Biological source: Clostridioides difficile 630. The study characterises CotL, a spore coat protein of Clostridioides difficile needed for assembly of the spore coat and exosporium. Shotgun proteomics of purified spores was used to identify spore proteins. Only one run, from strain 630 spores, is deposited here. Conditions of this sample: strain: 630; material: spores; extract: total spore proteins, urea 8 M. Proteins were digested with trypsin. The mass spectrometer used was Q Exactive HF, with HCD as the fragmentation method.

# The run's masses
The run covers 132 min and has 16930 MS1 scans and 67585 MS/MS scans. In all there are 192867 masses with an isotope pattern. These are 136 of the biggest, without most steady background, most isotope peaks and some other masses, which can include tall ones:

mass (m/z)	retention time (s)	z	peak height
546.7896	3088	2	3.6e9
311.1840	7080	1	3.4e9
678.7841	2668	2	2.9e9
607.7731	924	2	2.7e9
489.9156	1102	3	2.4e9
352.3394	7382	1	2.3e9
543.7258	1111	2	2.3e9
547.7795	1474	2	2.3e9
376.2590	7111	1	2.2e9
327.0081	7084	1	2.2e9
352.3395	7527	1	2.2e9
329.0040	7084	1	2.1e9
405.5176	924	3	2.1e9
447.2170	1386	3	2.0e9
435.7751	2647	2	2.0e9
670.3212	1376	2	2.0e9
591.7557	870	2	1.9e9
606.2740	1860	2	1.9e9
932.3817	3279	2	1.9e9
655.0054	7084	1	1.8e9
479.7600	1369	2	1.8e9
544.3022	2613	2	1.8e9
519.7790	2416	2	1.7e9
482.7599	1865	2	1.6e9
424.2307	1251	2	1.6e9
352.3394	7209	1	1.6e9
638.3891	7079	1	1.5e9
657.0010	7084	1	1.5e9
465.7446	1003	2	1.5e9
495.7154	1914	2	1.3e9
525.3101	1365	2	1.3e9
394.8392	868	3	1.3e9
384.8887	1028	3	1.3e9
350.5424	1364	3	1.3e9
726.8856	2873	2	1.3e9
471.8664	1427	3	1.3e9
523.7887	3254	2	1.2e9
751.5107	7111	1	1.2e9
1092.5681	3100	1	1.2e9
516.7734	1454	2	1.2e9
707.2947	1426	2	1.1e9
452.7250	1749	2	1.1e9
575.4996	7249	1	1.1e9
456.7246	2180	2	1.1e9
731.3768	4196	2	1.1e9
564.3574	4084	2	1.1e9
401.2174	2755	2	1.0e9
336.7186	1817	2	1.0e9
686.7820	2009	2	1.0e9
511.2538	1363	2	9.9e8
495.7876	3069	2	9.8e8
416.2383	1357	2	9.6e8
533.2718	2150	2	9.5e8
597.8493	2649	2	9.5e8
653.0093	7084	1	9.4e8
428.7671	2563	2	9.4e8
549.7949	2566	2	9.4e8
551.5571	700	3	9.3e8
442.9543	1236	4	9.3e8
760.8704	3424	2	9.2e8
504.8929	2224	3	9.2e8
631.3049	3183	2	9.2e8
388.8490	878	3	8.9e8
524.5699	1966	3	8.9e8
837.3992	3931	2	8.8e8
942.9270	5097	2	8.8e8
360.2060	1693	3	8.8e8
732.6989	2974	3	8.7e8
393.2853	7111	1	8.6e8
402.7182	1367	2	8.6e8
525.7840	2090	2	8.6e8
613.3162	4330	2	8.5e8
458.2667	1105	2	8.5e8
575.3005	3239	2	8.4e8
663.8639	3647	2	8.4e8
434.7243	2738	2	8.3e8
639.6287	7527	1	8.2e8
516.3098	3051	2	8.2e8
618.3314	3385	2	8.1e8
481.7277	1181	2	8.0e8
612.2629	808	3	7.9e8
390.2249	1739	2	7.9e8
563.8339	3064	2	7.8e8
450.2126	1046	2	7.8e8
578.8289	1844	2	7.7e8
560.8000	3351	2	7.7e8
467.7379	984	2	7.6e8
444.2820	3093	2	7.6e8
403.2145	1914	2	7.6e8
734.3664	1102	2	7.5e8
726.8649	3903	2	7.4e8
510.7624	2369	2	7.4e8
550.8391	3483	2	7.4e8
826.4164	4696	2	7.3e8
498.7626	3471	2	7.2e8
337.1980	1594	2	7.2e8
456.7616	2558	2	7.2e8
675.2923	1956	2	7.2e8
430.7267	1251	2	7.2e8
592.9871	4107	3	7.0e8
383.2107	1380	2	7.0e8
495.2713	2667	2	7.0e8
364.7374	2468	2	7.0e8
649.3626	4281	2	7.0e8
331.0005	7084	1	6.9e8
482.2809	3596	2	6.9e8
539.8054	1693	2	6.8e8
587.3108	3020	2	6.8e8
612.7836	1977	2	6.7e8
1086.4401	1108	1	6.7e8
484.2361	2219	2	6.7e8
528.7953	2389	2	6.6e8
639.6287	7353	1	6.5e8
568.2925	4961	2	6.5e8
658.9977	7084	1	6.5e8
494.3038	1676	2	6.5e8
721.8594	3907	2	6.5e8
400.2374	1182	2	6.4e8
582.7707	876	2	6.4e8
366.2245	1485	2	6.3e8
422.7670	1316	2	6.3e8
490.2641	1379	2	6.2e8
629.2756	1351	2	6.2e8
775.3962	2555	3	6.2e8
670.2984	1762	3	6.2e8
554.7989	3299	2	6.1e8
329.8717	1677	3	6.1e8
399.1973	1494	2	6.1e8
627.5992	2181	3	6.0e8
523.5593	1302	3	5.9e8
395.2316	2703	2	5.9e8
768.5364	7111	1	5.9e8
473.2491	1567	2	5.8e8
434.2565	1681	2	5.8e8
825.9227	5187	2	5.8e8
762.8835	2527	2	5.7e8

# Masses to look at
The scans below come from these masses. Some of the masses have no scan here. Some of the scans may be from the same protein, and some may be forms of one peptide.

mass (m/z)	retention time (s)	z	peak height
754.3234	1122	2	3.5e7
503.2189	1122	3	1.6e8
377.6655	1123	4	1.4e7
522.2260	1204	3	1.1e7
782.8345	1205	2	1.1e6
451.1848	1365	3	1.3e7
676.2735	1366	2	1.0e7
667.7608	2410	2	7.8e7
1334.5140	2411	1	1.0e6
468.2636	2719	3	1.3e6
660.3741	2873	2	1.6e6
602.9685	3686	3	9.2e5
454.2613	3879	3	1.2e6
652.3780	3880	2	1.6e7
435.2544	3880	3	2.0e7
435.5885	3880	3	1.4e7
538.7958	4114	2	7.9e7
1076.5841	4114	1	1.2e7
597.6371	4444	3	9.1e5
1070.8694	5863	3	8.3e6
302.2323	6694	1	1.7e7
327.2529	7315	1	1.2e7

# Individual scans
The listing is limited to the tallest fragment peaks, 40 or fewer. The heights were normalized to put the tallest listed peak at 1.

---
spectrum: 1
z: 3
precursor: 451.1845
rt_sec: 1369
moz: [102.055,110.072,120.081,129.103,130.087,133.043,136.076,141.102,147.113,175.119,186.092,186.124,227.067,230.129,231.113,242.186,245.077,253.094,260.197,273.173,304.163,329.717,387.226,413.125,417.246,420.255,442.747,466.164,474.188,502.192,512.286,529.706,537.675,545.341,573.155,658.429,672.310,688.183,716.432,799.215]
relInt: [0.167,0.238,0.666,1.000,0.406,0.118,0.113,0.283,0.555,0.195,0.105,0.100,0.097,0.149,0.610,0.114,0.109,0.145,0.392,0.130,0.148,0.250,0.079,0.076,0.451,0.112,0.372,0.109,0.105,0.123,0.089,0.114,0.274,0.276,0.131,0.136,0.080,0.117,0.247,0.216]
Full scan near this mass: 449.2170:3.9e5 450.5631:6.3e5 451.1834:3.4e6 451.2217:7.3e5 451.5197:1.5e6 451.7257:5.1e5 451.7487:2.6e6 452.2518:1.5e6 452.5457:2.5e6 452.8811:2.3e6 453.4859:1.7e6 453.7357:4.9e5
Marked peaks:
102.06	imm E
110.07	imm H
120.08	imm F
129.10	y1-H2O
130.09	y1-NH3
133.04	imm C(cam)
147.11	y1
242.19	y2-H2O
260.20	y2
413.13	internal-C[Carbamidomethyl]HD
474.19	y7(2+)
502.19	b4-H2O
512.29	y4
529.71	y8-H2O(2+)
537.68	b8-H2O(2+)
573.16	internal-DC[Carbamidomethyl]C[Carbamidomethyl]H
672.31	y5
Proposed peptides:
#1 QFEDC[Carbamidomethyl]C[Carbamidomethyl]HDLK (confidence 99%)
From: Electron transfer flavoprotein small subunit (etfB3, Q18AQ6)

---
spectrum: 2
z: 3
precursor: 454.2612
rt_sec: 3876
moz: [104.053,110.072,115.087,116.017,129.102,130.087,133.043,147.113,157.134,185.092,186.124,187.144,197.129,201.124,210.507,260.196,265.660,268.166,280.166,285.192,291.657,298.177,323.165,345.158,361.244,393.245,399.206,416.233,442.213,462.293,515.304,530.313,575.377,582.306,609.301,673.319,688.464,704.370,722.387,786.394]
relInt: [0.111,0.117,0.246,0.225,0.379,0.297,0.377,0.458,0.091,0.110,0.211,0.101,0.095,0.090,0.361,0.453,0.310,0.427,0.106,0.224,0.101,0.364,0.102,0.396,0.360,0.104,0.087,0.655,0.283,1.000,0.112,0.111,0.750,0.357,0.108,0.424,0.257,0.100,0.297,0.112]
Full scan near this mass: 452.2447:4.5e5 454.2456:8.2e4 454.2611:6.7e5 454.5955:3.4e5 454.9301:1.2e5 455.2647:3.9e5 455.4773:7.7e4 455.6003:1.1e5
Marked peaks:
104.05	imm M
129.10	a1
130.09	y1-NH3
133.04	imm C(cam)
147.11	y1
260.20	y2
268.17	b2-NH3
285.19	b2
361.24	y3
399.21	b3-NH3
416.23	b3
462.29	y4
575.38	y5
673.32	b5
688.46	y6
786.39	b6
Proposed peptides:
#1 [Carbamidomethyl]-VKMPC[Carbamidomethyl]LITTLK (confidence 55%)
#2 VK[Carbamidomethyl]MPC[Carbamidomethyl]LITTLK (confidence 20%)
The fragments leave the site open.
From: Electron transfer flavoprotein small subunit (etfB3, Q18AQ6), if the peptide is right

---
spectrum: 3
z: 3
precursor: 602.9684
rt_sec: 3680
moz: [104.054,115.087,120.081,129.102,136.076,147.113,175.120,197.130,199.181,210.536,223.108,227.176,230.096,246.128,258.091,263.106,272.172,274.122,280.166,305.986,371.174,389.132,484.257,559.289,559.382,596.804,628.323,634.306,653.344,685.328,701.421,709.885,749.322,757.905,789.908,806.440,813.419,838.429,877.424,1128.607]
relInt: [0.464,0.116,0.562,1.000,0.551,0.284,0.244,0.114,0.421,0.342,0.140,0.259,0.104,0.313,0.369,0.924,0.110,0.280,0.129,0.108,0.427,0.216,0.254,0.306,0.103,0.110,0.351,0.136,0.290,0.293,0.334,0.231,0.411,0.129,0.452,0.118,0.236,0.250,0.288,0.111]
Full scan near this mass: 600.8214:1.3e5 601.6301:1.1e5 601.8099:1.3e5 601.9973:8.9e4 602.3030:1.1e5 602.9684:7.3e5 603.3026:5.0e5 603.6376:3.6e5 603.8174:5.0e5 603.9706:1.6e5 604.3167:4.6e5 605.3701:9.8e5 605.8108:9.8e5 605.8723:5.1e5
Marked peaks:
104.05	imm M
175.12	y1
272.17	y2
371.17	internal-PC[Carbamidomethyl]L
389.13	b3
484.26	internal-PC[Carbamidomethyl]LI
559.29	y14(3+)
596.80	y10(2+)
634.31	y5
653.34	y11(2+)
685.33	y6-CH4SO
709.89	y12(2+)
749.32	y6
757.91	y13-CH4SO(2+)
789.91	y13(2+)
813.42	y7-CH4SO
838.43	y14(2+)
877.42	y7
1128.61	y10-CH4SO
Proposed peptides:
#1 MPC[Carbamidomethyl]LITTLKDM[Oxidation]NTPR (confidence 99%)
From: Electron transfer flavoprotein small subunit (etfB3, Q18AQ6)

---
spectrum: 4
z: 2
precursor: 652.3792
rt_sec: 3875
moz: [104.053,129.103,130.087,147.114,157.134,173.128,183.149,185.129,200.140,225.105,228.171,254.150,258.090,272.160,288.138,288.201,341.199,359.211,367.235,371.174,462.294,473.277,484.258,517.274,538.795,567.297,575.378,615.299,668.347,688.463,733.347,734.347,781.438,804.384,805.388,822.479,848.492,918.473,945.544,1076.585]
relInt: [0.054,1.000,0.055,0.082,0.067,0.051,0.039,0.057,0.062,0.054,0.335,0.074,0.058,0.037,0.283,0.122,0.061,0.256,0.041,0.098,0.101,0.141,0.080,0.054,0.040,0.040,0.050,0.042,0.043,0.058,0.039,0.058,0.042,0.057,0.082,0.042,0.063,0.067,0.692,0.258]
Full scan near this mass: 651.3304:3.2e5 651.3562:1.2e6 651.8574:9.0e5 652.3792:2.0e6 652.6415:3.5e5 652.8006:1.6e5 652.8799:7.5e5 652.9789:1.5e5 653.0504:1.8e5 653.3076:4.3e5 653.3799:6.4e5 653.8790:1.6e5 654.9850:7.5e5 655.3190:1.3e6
Marked peaks:
104.05	imm M
129.10	y1-H2O
130.09	y1-NH3
147.11	y1
228.17	b2
258.09	internal-PC[Carbamidomethyl]
341.20	b3-H2O
359.21	b3
371.17	internal-PC[Carbamidomethyl]L
462.29	y4
473.28	y8(2+)
484.26	internal-PC[Carbamidomethyl]LI
538.80	y9(2+)
575.38	y5
688.46	y6
848.49	y7
945.54	y8
1076.59	y9
Proposed peptides:
#1 VKMPC[Carbamidomethyl]LITTLK (confidence 99%)
From: Electron transfer flavoprotein small subunit (etfB3, Q18AQ6)

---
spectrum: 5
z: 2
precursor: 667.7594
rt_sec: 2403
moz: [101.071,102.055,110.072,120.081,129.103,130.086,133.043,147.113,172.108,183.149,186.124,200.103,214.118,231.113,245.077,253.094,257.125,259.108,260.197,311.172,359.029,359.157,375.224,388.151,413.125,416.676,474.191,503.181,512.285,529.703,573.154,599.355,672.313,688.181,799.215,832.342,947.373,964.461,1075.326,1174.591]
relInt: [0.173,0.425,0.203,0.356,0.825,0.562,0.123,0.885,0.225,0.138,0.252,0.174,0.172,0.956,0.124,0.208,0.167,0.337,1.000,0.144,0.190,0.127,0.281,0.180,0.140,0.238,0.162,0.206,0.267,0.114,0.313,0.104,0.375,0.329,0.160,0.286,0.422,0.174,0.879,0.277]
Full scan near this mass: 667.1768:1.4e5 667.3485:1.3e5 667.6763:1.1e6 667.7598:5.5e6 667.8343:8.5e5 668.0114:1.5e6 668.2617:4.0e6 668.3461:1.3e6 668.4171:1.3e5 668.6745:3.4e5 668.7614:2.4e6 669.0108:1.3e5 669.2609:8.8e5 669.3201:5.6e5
Against scan 1, this peptide measures about 17.03 Da lighter. The peaks in common include that scan's y1, y2, y4, y5 and y7(2+).
Marked peaks:
101.07	imm Q
102.06	imm E
110.07	imm H
120.08	imm F
129.10	y1-H2O
130.09	y1-NH3
133.04	imm C(cam)
147.11	y1
231.11	a2
245.08	internal-ED
253.09	internal-HD
259.11	b2
260.20	y2
375.22	y3
388.15	b3
413.13	internal-C[Carbamidomethyl]HD
416.68	y6(2+)
474.19	y7(2+)
503.18	b4
512.29	y4
529.70	y8-H2O(2+)
573.15	internal-DC[Carbamidomethyl]C[Carbamidomethyl]H
672.31	y5
832.34	y6
947.37	y7
1075.33	b8
Proposed peptides:
#1 [Gln->pyro-Glu]-QFEDC[Carbamidomethyl]C[Carbamidomethyl]HDLK (confidence 99%)
From: Electron transfer flavoprotein small subunit (etfB3, Q18AQ6)

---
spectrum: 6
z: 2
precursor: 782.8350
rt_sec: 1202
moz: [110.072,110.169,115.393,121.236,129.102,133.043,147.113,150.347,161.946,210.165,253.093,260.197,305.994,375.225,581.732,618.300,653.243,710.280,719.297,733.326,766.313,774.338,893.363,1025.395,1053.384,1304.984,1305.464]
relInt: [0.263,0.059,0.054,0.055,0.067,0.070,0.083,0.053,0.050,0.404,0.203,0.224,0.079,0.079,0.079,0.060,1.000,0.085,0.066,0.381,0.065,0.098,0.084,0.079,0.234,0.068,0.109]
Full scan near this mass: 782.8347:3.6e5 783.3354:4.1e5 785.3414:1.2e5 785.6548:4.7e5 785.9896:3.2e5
Relative to scan 5, the neutral mass is about 230.15 Da heavier. Recurring here: scan 5's y1, y2 and y3. Moved by the same mass: scan 5's b3 to 618.30 (b4 here), b4 to 733.33 (b5 here), b8 to 1305.46 (b9 here).
Marked peaks:
110.07	imm H
129.10	y1-H2O
133.04	imm C(cam)
147.11	y1
253.09	internal-HD
260.20	y2
375.23	y3
618.30	b4
653.24	b9(2+)
733.33	b5
893.36	b6
1025.40	a7
1053.38	b7
1305.46	b9
Proposed peptides:
#1 [Carbamidomethyl]-RQFEDC[Carbamidomethyl]C[Carbamidomethyl]HDLK (confidence 55%)
#2 RQFE[Carbamidomethyl]DC[Carbamidomethyl]C[Carbamidomethyl]HDLK (confidence 10%)
The fragments leave the site open.
From: Electron transfer flavoprotein small subunit (etfB3, Q18AQ6), if the peptide is right

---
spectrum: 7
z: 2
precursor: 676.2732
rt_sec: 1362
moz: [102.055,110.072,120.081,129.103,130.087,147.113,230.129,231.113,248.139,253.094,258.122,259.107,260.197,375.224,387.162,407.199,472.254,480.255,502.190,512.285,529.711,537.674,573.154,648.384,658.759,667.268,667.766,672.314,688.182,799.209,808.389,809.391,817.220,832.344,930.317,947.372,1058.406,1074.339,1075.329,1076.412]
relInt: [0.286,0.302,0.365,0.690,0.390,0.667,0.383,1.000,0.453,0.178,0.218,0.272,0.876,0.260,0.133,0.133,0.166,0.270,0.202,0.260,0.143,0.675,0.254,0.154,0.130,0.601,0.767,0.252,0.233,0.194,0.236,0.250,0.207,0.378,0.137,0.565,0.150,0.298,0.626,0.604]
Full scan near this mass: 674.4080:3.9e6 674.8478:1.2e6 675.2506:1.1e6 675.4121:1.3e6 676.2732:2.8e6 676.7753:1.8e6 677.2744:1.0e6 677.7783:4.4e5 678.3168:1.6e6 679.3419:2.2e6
Same neutral mass as scan 1, at another charge and at about the same time. Shared peaks include that scan's y1, y2, y4 and y5.
Marked peaks:
102.06	imm E
110.07	imm H
120.08	imm F
129.10	y1-H2O
130.09	y1-NH3
147.11	y1
248.14	a2
253.09	internal-HD
258.12	b2-H2O
259.11	b2-NH3
260.20	y2
375.22	y3
387.16	b3-H2O
502.19	b4-H2O
512.29	y4
529.71	y8-H2O(2+)
537.67	b8-H2O(2+)
573.15	internal-DC[Carbamidomethyl]C[Carbamidomethyl]H
667.27	prec-H2O(2+)
667.77	prec-NH3(2+)
672.31	y5
832.34	y6
947.37	y7
1058.41	y8-H2O
1074.34	b8-H2O
1075.33	b8-NH3
1076.41	y8
Proposed peptides:
#1 QFEDC[Carbamidomethyl]C[Carbamidomethyl]HDLK (confidence 99%)
From: Electron transfer flavoprotein small subunit (etfB3, Q18AQ6)

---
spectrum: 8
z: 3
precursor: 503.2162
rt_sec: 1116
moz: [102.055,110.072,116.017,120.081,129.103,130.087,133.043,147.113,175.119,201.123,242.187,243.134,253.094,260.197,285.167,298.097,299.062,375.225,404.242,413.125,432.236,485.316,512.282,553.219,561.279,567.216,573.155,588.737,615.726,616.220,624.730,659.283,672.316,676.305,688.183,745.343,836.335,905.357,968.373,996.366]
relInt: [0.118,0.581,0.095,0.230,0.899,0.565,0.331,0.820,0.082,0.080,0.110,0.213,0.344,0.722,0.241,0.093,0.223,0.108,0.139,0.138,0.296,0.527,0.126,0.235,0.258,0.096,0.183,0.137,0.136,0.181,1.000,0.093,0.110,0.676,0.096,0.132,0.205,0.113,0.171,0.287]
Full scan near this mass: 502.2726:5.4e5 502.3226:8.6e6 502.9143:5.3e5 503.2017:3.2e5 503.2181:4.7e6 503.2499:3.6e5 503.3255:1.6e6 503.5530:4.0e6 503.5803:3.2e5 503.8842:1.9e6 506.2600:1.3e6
Relative to scan 7, this peptide measures about 156.09 Da heavier. Recurring here: that scan's y1, y2, y3, y4 and y5.
Marked peaks:
102.06	imm E
110.07	imm H
120.08	imm F
129.10	y1-H2O
130.09	y1-NH3
133.04	imm C(cam)
147.11	y1
242.19	y2-H2O
253.09	internal-HD
260.20	y2
285.17	b2
298.10	internal-C[Carbamidomethyl]H
375.23	y3
404.24	a3
413.13	internal-C[Carbamidomethyl]HD
432.24	b3
512.28	y4
561.28	b4
567.22	b8(2+)
573.16	internal-DC[Carbamidomethyl]C[Carbamidomethyl]H
615.73	b9-H2O(2+)
616.22	b9-NH3(2+)
624.73	b9(2+)
659.28	b5-NH3
672.32	y5
676.31	b5
836.34	b6
968.37	a7
996.37	b7
Proposed peptides:
#1 RQFEDC[Carbamidomethyl]C[Carbamidomethyl]HDLK (confidence 99%)
From: Electron transfer flavoprotein small subunit (etfB3, Q18AQ6)

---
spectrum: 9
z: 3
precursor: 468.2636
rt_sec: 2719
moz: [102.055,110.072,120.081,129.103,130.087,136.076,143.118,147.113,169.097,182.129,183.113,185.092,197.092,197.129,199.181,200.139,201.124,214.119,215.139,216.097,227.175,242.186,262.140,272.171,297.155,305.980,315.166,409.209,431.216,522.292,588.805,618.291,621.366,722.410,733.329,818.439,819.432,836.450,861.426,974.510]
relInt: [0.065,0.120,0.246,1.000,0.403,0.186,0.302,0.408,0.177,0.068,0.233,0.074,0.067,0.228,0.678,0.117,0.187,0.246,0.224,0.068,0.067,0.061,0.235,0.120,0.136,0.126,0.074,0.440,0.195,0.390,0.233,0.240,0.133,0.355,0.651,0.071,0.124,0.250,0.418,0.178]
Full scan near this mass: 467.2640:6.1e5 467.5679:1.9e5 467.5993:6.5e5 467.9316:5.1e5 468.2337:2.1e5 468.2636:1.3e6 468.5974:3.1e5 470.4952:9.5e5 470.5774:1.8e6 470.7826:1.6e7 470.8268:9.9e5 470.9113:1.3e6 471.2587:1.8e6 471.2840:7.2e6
Marked peaks:
199.18	a2
227.18	b2
272.17	y2
431.22	y7(2+)
588.81	y10(2+)
733.33	y6
861.43	y7
974.51	y8
Proposed peptides:
#1 LITTLKDMNTPR (confidence 99%)
From: Electron transfer flavoprotein small subunit (etfB3, Q18AQ6)

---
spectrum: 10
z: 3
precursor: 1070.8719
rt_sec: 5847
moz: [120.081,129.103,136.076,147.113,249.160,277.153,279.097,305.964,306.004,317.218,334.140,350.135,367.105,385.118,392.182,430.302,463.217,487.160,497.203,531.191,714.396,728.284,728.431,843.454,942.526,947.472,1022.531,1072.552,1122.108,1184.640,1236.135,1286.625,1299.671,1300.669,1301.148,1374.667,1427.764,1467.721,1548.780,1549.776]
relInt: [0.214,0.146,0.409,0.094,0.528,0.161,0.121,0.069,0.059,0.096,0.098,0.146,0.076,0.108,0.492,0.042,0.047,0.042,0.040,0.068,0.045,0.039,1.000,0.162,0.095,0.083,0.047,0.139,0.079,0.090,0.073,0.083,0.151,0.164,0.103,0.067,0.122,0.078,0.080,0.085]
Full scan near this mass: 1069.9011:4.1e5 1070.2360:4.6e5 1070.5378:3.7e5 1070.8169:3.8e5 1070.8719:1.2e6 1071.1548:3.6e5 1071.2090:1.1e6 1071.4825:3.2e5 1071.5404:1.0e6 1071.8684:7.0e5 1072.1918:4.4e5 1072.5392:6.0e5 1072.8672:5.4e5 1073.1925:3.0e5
Marked peaks:
120.08	imm F
129.10	y1-H2O
136.08	imm Y
147.11	y1
249.16	a2
277.15	b2
279.10	internal-YD
317.22	y3
334.14	internal-DAF
350.14	internal-YDA
392.18	b3
430.30	y4
463.22	b4
497.20	internal-YDAF
714.40	y13(2+)
728.43	y7
843.45	y8
942.53	y9
1022.53	y18(2+)
1184.64	y11
1236.14	y22(2+)
1299.67	y12
1300.67	y23(2+)
1427.76	y13
Proposed peptides:
#1 IYDAFENDVVETWTVKDIEVDPSNLGLK at M+1 (confidence 98%)
From: Electron transfer flavoprotein small subunit (etfB3, Q18AQ6)

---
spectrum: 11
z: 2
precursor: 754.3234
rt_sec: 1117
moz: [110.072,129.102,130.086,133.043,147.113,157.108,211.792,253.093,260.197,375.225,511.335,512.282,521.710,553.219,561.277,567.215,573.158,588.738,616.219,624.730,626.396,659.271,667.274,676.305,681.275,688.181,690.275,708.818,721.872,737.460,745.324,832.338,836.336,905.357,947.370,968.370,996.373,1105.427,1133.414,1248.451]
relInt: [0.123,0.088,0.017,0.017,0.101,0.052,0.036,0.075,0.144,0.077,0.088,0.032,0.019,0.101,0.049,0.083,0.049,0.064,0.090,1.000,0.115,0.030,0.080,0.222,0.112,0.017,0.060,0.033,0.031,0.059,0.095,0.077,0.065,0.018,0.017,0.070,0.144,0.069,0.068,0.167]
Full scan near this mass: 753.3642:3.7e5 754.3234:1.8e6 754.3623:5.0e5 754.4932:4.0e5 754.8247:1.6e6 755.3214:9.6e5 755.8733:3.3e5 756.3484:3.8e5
Same neutral mass as scan 8, in a different charge state and at about the same time. Recurring here: that scan's b6, b7, b8(2+), b9(2+), y1, y2, y3 and y4.
Marked peaks:
110.07	imm H
129.10	y1-H2O
130.09	y1-NH3
133.04	imm C(cam)
147.11	y1
253.09	internal-HD
260.20	y2
375.23	y3
512.28	y4
561.28	b4
567.22	b8(2+)
573.16	internal-DC[Carbamidomethyl]C[Carbamidomethyl]H
616.22	b9-NH3(2+)
624.73	b9(2+)
667.27	y10-H2O(2+)
676.31	b5
681.28	b10(2+)
745.32	prec-H2O(2+)
832.34	y6
836.34	b6
947.37	y7
968.37	a7
996.37	b7
1248.45	b9
Proposed peptides:
#1 RQFEDC[Carbamidomethyl]C[Carbamidomethyl]HDLK (confidence 99%)
From: Electron transfer flavoprotein small subunit (etfB3, Q18AQ6)

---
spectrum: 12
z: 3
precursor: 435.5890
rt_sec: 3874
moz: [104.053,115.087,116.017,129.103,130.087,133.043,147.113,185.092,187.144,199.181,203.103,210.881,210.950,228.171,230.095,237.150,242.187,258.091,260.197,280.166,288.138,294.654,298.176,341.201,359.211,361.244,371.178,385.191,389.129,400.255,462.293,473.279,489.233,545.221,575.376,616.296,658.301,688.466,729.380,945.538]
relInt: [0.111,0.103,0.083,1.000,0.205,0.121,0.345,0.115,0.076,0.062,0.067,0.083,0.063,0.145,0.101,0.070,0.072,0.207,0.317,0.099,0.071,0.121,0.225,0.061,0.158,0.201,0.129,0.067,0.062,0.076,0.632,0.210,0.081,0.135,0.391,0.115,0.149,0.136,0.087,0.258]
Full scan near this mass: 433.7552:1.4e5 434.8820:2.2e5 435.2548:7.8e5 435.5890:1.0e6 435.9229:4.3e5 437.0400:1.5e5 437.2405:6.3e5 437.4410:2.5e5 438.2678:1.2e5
Marked peaks:
104.05	imm M
129.10	y1-H2O
130.09	y1-NH3
133.04	imm C(cam)
147.11	y1
185.09	internal-TT-H2O
203.10	internal-TT
228.17	b2
230.10	internal-PC[Carbamidomethyl]-CO
242.19	y2-H2O
258.09	internal-PC[Carbamidomethyl]
260.20	y2
341.20	b3-H2O
359.21	b3
361.24	y3
371.18	internal-PC[Carbamidomethyl]L
389.13	internal-MPC[Carbamidomethyl]
462.29	y4
473.28	y8(2+)
575.38	y5
616.30	b5
688.47	y6
729.38	b6
945.54	y8
Proposed peptides:
#1 VKMPC[Carbamidomethyl]LITTLK at M+1 (confidence 99%)
From: Electron transfer flavoprotein small subunit (etfB3, Q18AQ6)

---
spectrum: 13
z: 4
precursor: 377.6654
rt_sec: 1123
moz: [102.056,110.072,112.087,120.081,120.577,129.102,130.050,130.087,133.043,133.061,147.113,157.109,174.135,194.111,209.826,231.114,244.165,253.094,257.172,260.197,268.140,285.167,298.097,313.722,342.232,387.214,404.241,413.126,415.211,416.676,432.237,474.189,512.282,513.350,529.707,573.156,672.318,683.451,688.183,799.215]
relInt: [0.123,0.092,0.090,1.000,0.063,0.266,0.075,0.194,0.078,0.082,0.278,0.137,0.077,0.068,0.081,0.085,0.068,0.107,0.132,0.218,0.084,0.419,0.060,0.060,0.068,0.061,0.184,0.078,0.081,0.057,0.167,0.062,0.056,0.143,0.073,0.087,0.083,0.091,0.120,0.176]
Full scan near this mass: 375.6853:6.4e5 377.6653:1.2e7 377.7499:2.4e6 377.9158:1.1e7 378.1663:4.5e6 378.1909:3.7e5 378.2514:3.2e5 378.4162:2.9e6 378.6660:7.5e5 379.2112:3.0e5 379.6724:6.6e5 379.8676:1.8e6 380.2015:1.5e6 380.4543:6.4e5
The same neutral mass as scan 11, at another charge and at about the same time. Recurring here: scan 11's y1, y2 and y4.
Marked peaks:
102.06	imm E
110.07	imm H
112.09	imm R-NH3
120.08	imm F
129.10	y1-H2O
130.09	y1-NH3
133.04	imm C(cam)
147.11	y1
253.09	internal-HD
257.17	a2
260.20	y2
268.14	b2-NH3
285.17	b2
298.10	internal-C[Carbamidomethyl]H
404.24	a3
413.13	internal-C[Carbamidomethyl]HD
415.21	b3-NH3
416.68	y6(2+)
432.24	b3
474.19	y7(2+)
512.28	y4
529.71	y8-H2O(2+)
573.16	internal-DC[Carbamidomethyl]C[Carbamidomethyl]H
672.32	y5
Proposed peptides:
#1 RQFEDC[Carbamidomethyl]C[Carbamidomethyl]HDLK (confidence 99%)
From: Electron transfer flavoprotein small subunit (etfB3, Q18AQ6)

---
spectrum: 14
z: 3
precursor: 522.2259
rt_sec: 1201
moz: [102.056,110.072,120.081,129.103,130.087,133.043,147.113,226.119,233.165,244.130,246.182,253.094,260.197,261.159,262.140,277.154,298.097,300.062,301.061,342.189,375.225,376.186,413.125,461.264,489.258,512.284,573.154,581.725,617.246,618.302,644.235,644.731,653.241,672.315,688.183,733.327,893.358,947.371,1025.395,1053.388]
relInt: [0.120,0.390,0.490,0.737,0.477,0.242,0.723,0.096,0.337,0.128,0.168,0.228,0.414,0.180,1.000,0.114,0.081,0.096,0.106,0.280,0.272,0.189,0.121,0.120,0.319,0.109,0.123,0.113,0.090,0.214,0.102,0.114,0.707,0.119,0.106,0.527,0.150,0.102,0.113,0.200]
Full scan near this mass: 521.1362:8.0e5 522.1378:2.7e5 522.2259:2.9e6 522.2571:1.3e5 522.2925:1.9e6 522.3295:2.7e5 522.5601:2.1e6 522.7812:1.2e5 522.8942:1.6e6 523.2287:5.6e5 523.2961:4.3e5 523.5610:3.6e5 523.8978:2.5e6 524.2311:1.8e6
Compared with scan 13, this peptide measures about 57.02 Da heavier. The peaks in common include scan 13's y1, y2, y4 and y5. Shifted by that mass: that scan's b2 to 342.19, b3 to 489.26.
Marked peaks:
102.06	imm E
110.07	imm H
120.08	imm F
129.10	y1-H2O
130.09	y1-NH3
133.04	imm C(cam)
147.11	y1
253.09	internal-HD
260.20	y2
298.10	internal-C[Carbamidomethyl]H
342.19	b2
375.23	y3
413.13	internal-C[Carbamidomethyl]HD
461.26	a3
489.26	b3
512.28	y4
573.15	internal-DC[Carbamidomethyl]C[Carbamidomethyl]H
618.30	b4
644.24	b9-H2O(2+)
644.73	b9-NH3(2+)
653.24	b9(2+)
672.32	y5
733.33	b5
893.36	b6
947.37	y7
1025.40	a7
1053.39	b7
Proposed peptides:
#1 [Carbamidomethyl]-RQFEDC[Carbamidomethyl]C[Carbamidomethyl]HDLK (confidence 70%)
From: Electron transfer flavoprotein small subunit (etfB3, Q18AQ6), if the peptide is right

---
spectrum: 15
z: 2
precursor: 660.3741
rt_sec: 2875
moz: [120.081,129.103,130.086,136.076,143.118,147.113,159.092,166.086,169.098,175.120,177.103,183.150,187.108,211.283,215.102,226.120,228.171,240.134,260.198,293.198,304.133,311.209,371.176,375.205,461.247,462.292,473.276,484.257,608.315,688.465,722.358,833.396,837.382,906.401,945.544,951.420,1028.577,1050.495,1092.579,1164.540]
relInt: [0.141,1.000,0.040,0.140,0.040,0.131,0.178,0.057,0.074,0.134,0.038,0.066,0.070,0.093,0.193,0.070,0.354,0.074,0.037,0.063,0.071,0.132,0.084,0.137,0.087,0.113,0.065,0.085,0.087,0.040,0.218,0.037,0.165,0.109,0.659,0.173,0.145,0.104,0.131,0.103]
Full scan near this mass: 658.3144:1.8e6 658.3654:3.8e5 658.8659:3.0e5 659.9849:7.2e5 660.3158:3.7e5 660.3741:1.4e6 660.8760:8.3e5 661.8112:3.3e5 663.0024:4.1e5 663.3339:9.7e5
Against scan 4, the neutral mass is about 15.99 Da heavier. Shared peaks include that scan's b2, y1, y4, y6, y8 and y8(2+). Moved by the same mass: scan 4's b3 to 375.21, y9 to 1092.58.
Marked peaks:
129.10	y1-H2O
130.09	y1-NH3
147.11	y1
228.17	b2
260.20	y2
311.21	b3-CH4SO
371.18	internal-PC[Carbamidomethyl]L
375.21	b3
462.29	y4
473.28	y8(2+)
484.26	internal-PC[Carbamidomethyl]LI
688.47	y6
945.54	y8
1028.58	y9-CH4SO
1092.58	y9
Proposed peptides:
#1 VKM[Oxidation]PC[Carbamidomethyl]LITTLK (confidence 99%)
From: Electron transfer flavoprotein small subunit (etfB3, Q18AQ6)

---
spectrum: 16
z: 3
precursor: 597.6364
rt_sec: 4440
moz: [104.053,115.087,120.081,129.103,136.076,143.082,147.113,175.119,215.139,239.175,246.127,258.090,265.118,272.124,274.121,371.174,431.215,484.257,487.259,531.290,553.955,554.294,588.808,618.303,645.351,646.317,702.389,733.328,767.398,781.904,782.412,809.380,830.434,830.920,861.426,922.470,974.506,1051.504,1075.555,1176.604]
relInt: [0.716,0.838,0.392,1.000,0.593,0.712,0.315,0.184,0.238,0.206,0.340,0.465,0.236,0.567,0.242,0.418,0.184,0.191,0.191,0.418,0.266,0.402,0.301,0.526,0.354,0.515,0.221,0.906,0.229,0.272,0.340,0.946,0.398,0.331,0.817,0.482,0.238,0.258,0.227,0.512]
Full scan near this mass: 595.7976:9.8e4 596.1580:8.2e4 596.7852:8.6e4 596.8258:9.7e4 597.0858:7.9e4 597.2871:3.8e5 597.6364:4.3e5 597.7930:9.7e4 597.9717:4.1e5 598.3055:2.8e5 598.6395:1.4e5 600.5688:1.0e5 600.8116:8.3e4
Relative to scan 3, this peptide measures about 16.00 Da lighter. The peaks in common include that scan's y1. Shifted by that mass, divided by the ion's charge: that scan's y5 to 618.30, y6 to 733.33, y7 to 861.43, y10(2+) to 588.81, y11(2+) to 645.35.
Marked peaks:
104.05	imm M
175.12	y1
371.17	internal-PC[Carbamidomethyl]L
431.22	y7(2+)
484.26	internal-PC[Carbamidomethyl]LI
487.26	y4
553.96	y14(3+)
554.29	y14(3+) 13C
588.81	y10(2+)
618.30	y5
645.35	y11(2+)
733.33	y6
781.90	y13(2+)
782.41	y13(2+) 13C
830.43	y14(2+)
861.43	y7
974.51	y8
1075.56	y9
1176.60	y10
Proposed peptides:
#1 MPC[Carbamidomethyl]LITTLKDMNTPR (confidence 99%)
From: Electron transfer flavoprotein small subunit (etfB3, Q18AQ6)

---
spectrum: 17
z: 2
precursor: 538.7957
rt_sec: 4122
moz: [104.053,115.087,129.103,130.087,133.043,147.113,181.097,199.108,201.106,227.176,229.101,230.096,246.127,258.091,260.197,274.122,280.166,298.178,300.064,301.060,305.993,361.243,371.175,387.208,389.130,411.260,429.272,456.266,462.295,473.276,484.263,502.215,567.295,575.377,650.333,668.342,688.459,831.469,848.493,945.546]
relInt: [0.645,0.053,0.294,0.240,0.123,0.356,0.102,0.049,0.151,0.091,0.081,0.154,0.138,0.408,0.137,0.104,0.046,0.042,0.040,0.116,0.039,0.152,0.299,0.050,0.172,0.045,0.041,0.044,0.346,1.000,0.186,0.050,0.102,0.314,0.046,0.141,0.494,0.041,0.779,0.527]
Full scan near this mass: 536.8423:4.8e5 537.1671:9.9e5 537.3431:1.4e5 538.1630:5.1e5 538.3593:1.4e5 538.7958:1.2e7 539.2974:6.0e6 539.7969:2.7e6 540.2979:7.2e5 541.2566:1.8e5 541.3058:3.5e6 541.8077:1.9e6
Against scan 4, this peptide measures about 227.17 Da lighter. Recurring here: scan 4's y1, y4, y5, y6, y7, y8 and y8(2+).
Marked peaks:
104.05	imm M
129.10	y1-H2O
130.09	y1-NH3
133.04	imm C(cam)
147.11	y1
201.11	a2
227.18	internal-LI
229.10	b2
230.10	internal-PC[Carbamidomethyl]-CO
246.13	internal-C[Carbamidomethyl]L-CO
258.09	internal-PC[Carbamidomethyl]
260.20	y2
274.12	internal-C[Carbamidomethyl]L
361.24	y3
371.18	internal-PC[Carbamidomethyl]L
387.21	internal-C[Carbamidomethyl]LI
389.13	b3
429.27	internal-LITT
462.30	y4
473.28	y8(2+)
502.22	b4
575.38	y5
688.46	y6
831.47	y7-NH3
848.49	y7
945.55	y8
Proposed peptides:
#1 MPC[Carbamidomethyl]LITTLK (confidence 99%)
From: Electron transfer flavoprotein small subunit (etfB3, Q18AQ6)

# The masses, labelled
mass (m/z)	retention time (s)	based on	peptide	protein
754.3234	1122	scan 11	RQFEDC[Carbamidomethyl]C[Carbamidomethyl]HDLK	etfB3
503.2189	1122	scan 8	RQFEDC[Carbamidomethyl]C[Carbamidomethyl]HDLK	etfB3
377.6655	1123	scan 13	RQFEDC[Carbamidomethyl]C[Carbamidomethyl]HDLK	etfB3
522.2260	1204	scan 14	[Carbamidomethyl]-RQFEDC[Carbamidomethyl]C[Carbamidomethyl]HDLK (uncertain)	etfB3, if the peptide is right
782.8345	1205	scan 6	[Carbamidomethyl]-RQFEDC[Carbamidomethyl]C[Carbamidomethyl]HDLK (uncertain)	etfB3, if the peptide is right
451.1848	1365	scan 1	QFEDC[Carbamidomethyl]C[Carbamidomethyl]HDLK	etfB3
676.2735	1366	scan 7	QFEDC[Carbamidomethyl]C[Carbamidomethyl]HDLK	etfB3
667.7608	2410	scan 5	[Gln->pyro-Glu]-QFEDC[Carbamidomethyl]C[Carbamidomethyl]HDLK	etfB3
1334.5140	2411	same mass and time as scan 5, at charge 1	[Gln->pyro-Glu]-QFEDC[Carbamidomethyl]C[Carbamidomethyl]HDLK	etfB3
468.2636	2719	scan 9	LITTLKDMNTPR	etfB3
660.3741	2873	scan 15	VKM[Oxidation]PC[Carbamidomethyl]LITTLK	etfB3
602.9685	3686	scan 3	MPC[Carbamidomethyl]LITTLKDM[Oxidation]NTPR	etfB3
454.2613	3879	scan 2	[Carbamidomethyl]-VKMPC[Carbamidomethyl]LITTLK (uncertain)	etfB3, if the peptide is right
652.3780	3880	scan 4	VKMPC[Carbamidomethyl]LITTLK	etfB3
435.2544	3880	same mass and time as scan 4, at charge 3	VKMPC[Carbamidomethyl]LITTLK	etfB3
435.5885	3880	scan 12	VKMPC[Carbamidomethyl]LITTLK at M+1	etfB3
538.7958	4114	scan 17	MPC[Carbamidomethyl]LITTLK	etfB3
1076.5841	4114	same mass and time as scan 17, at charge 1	MPC[Carbamidomethyl]LITTLK	etfB3
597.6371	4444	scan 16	MPC[Carbamidomethyl]LITTLKDMNTPR	etfB3
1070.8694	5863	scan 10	IYDAFENDVVETWTVKDIEVDPSNLGLK at M+1	etfB3
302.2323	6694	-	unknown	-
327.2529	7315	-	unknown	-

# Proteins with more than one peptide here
- Scans 1, 3, 4, 5, 7, 8, 9, 10, 11, 12, 13, 15, 16 and 17: 7 peptides of Electron transfer flavoprotein small subunit (etfB3, Q18AQ6). These scans cover residues 157-184 and 191-218 of its 260 residues. Scans 2, 6 and 14 may belong here too.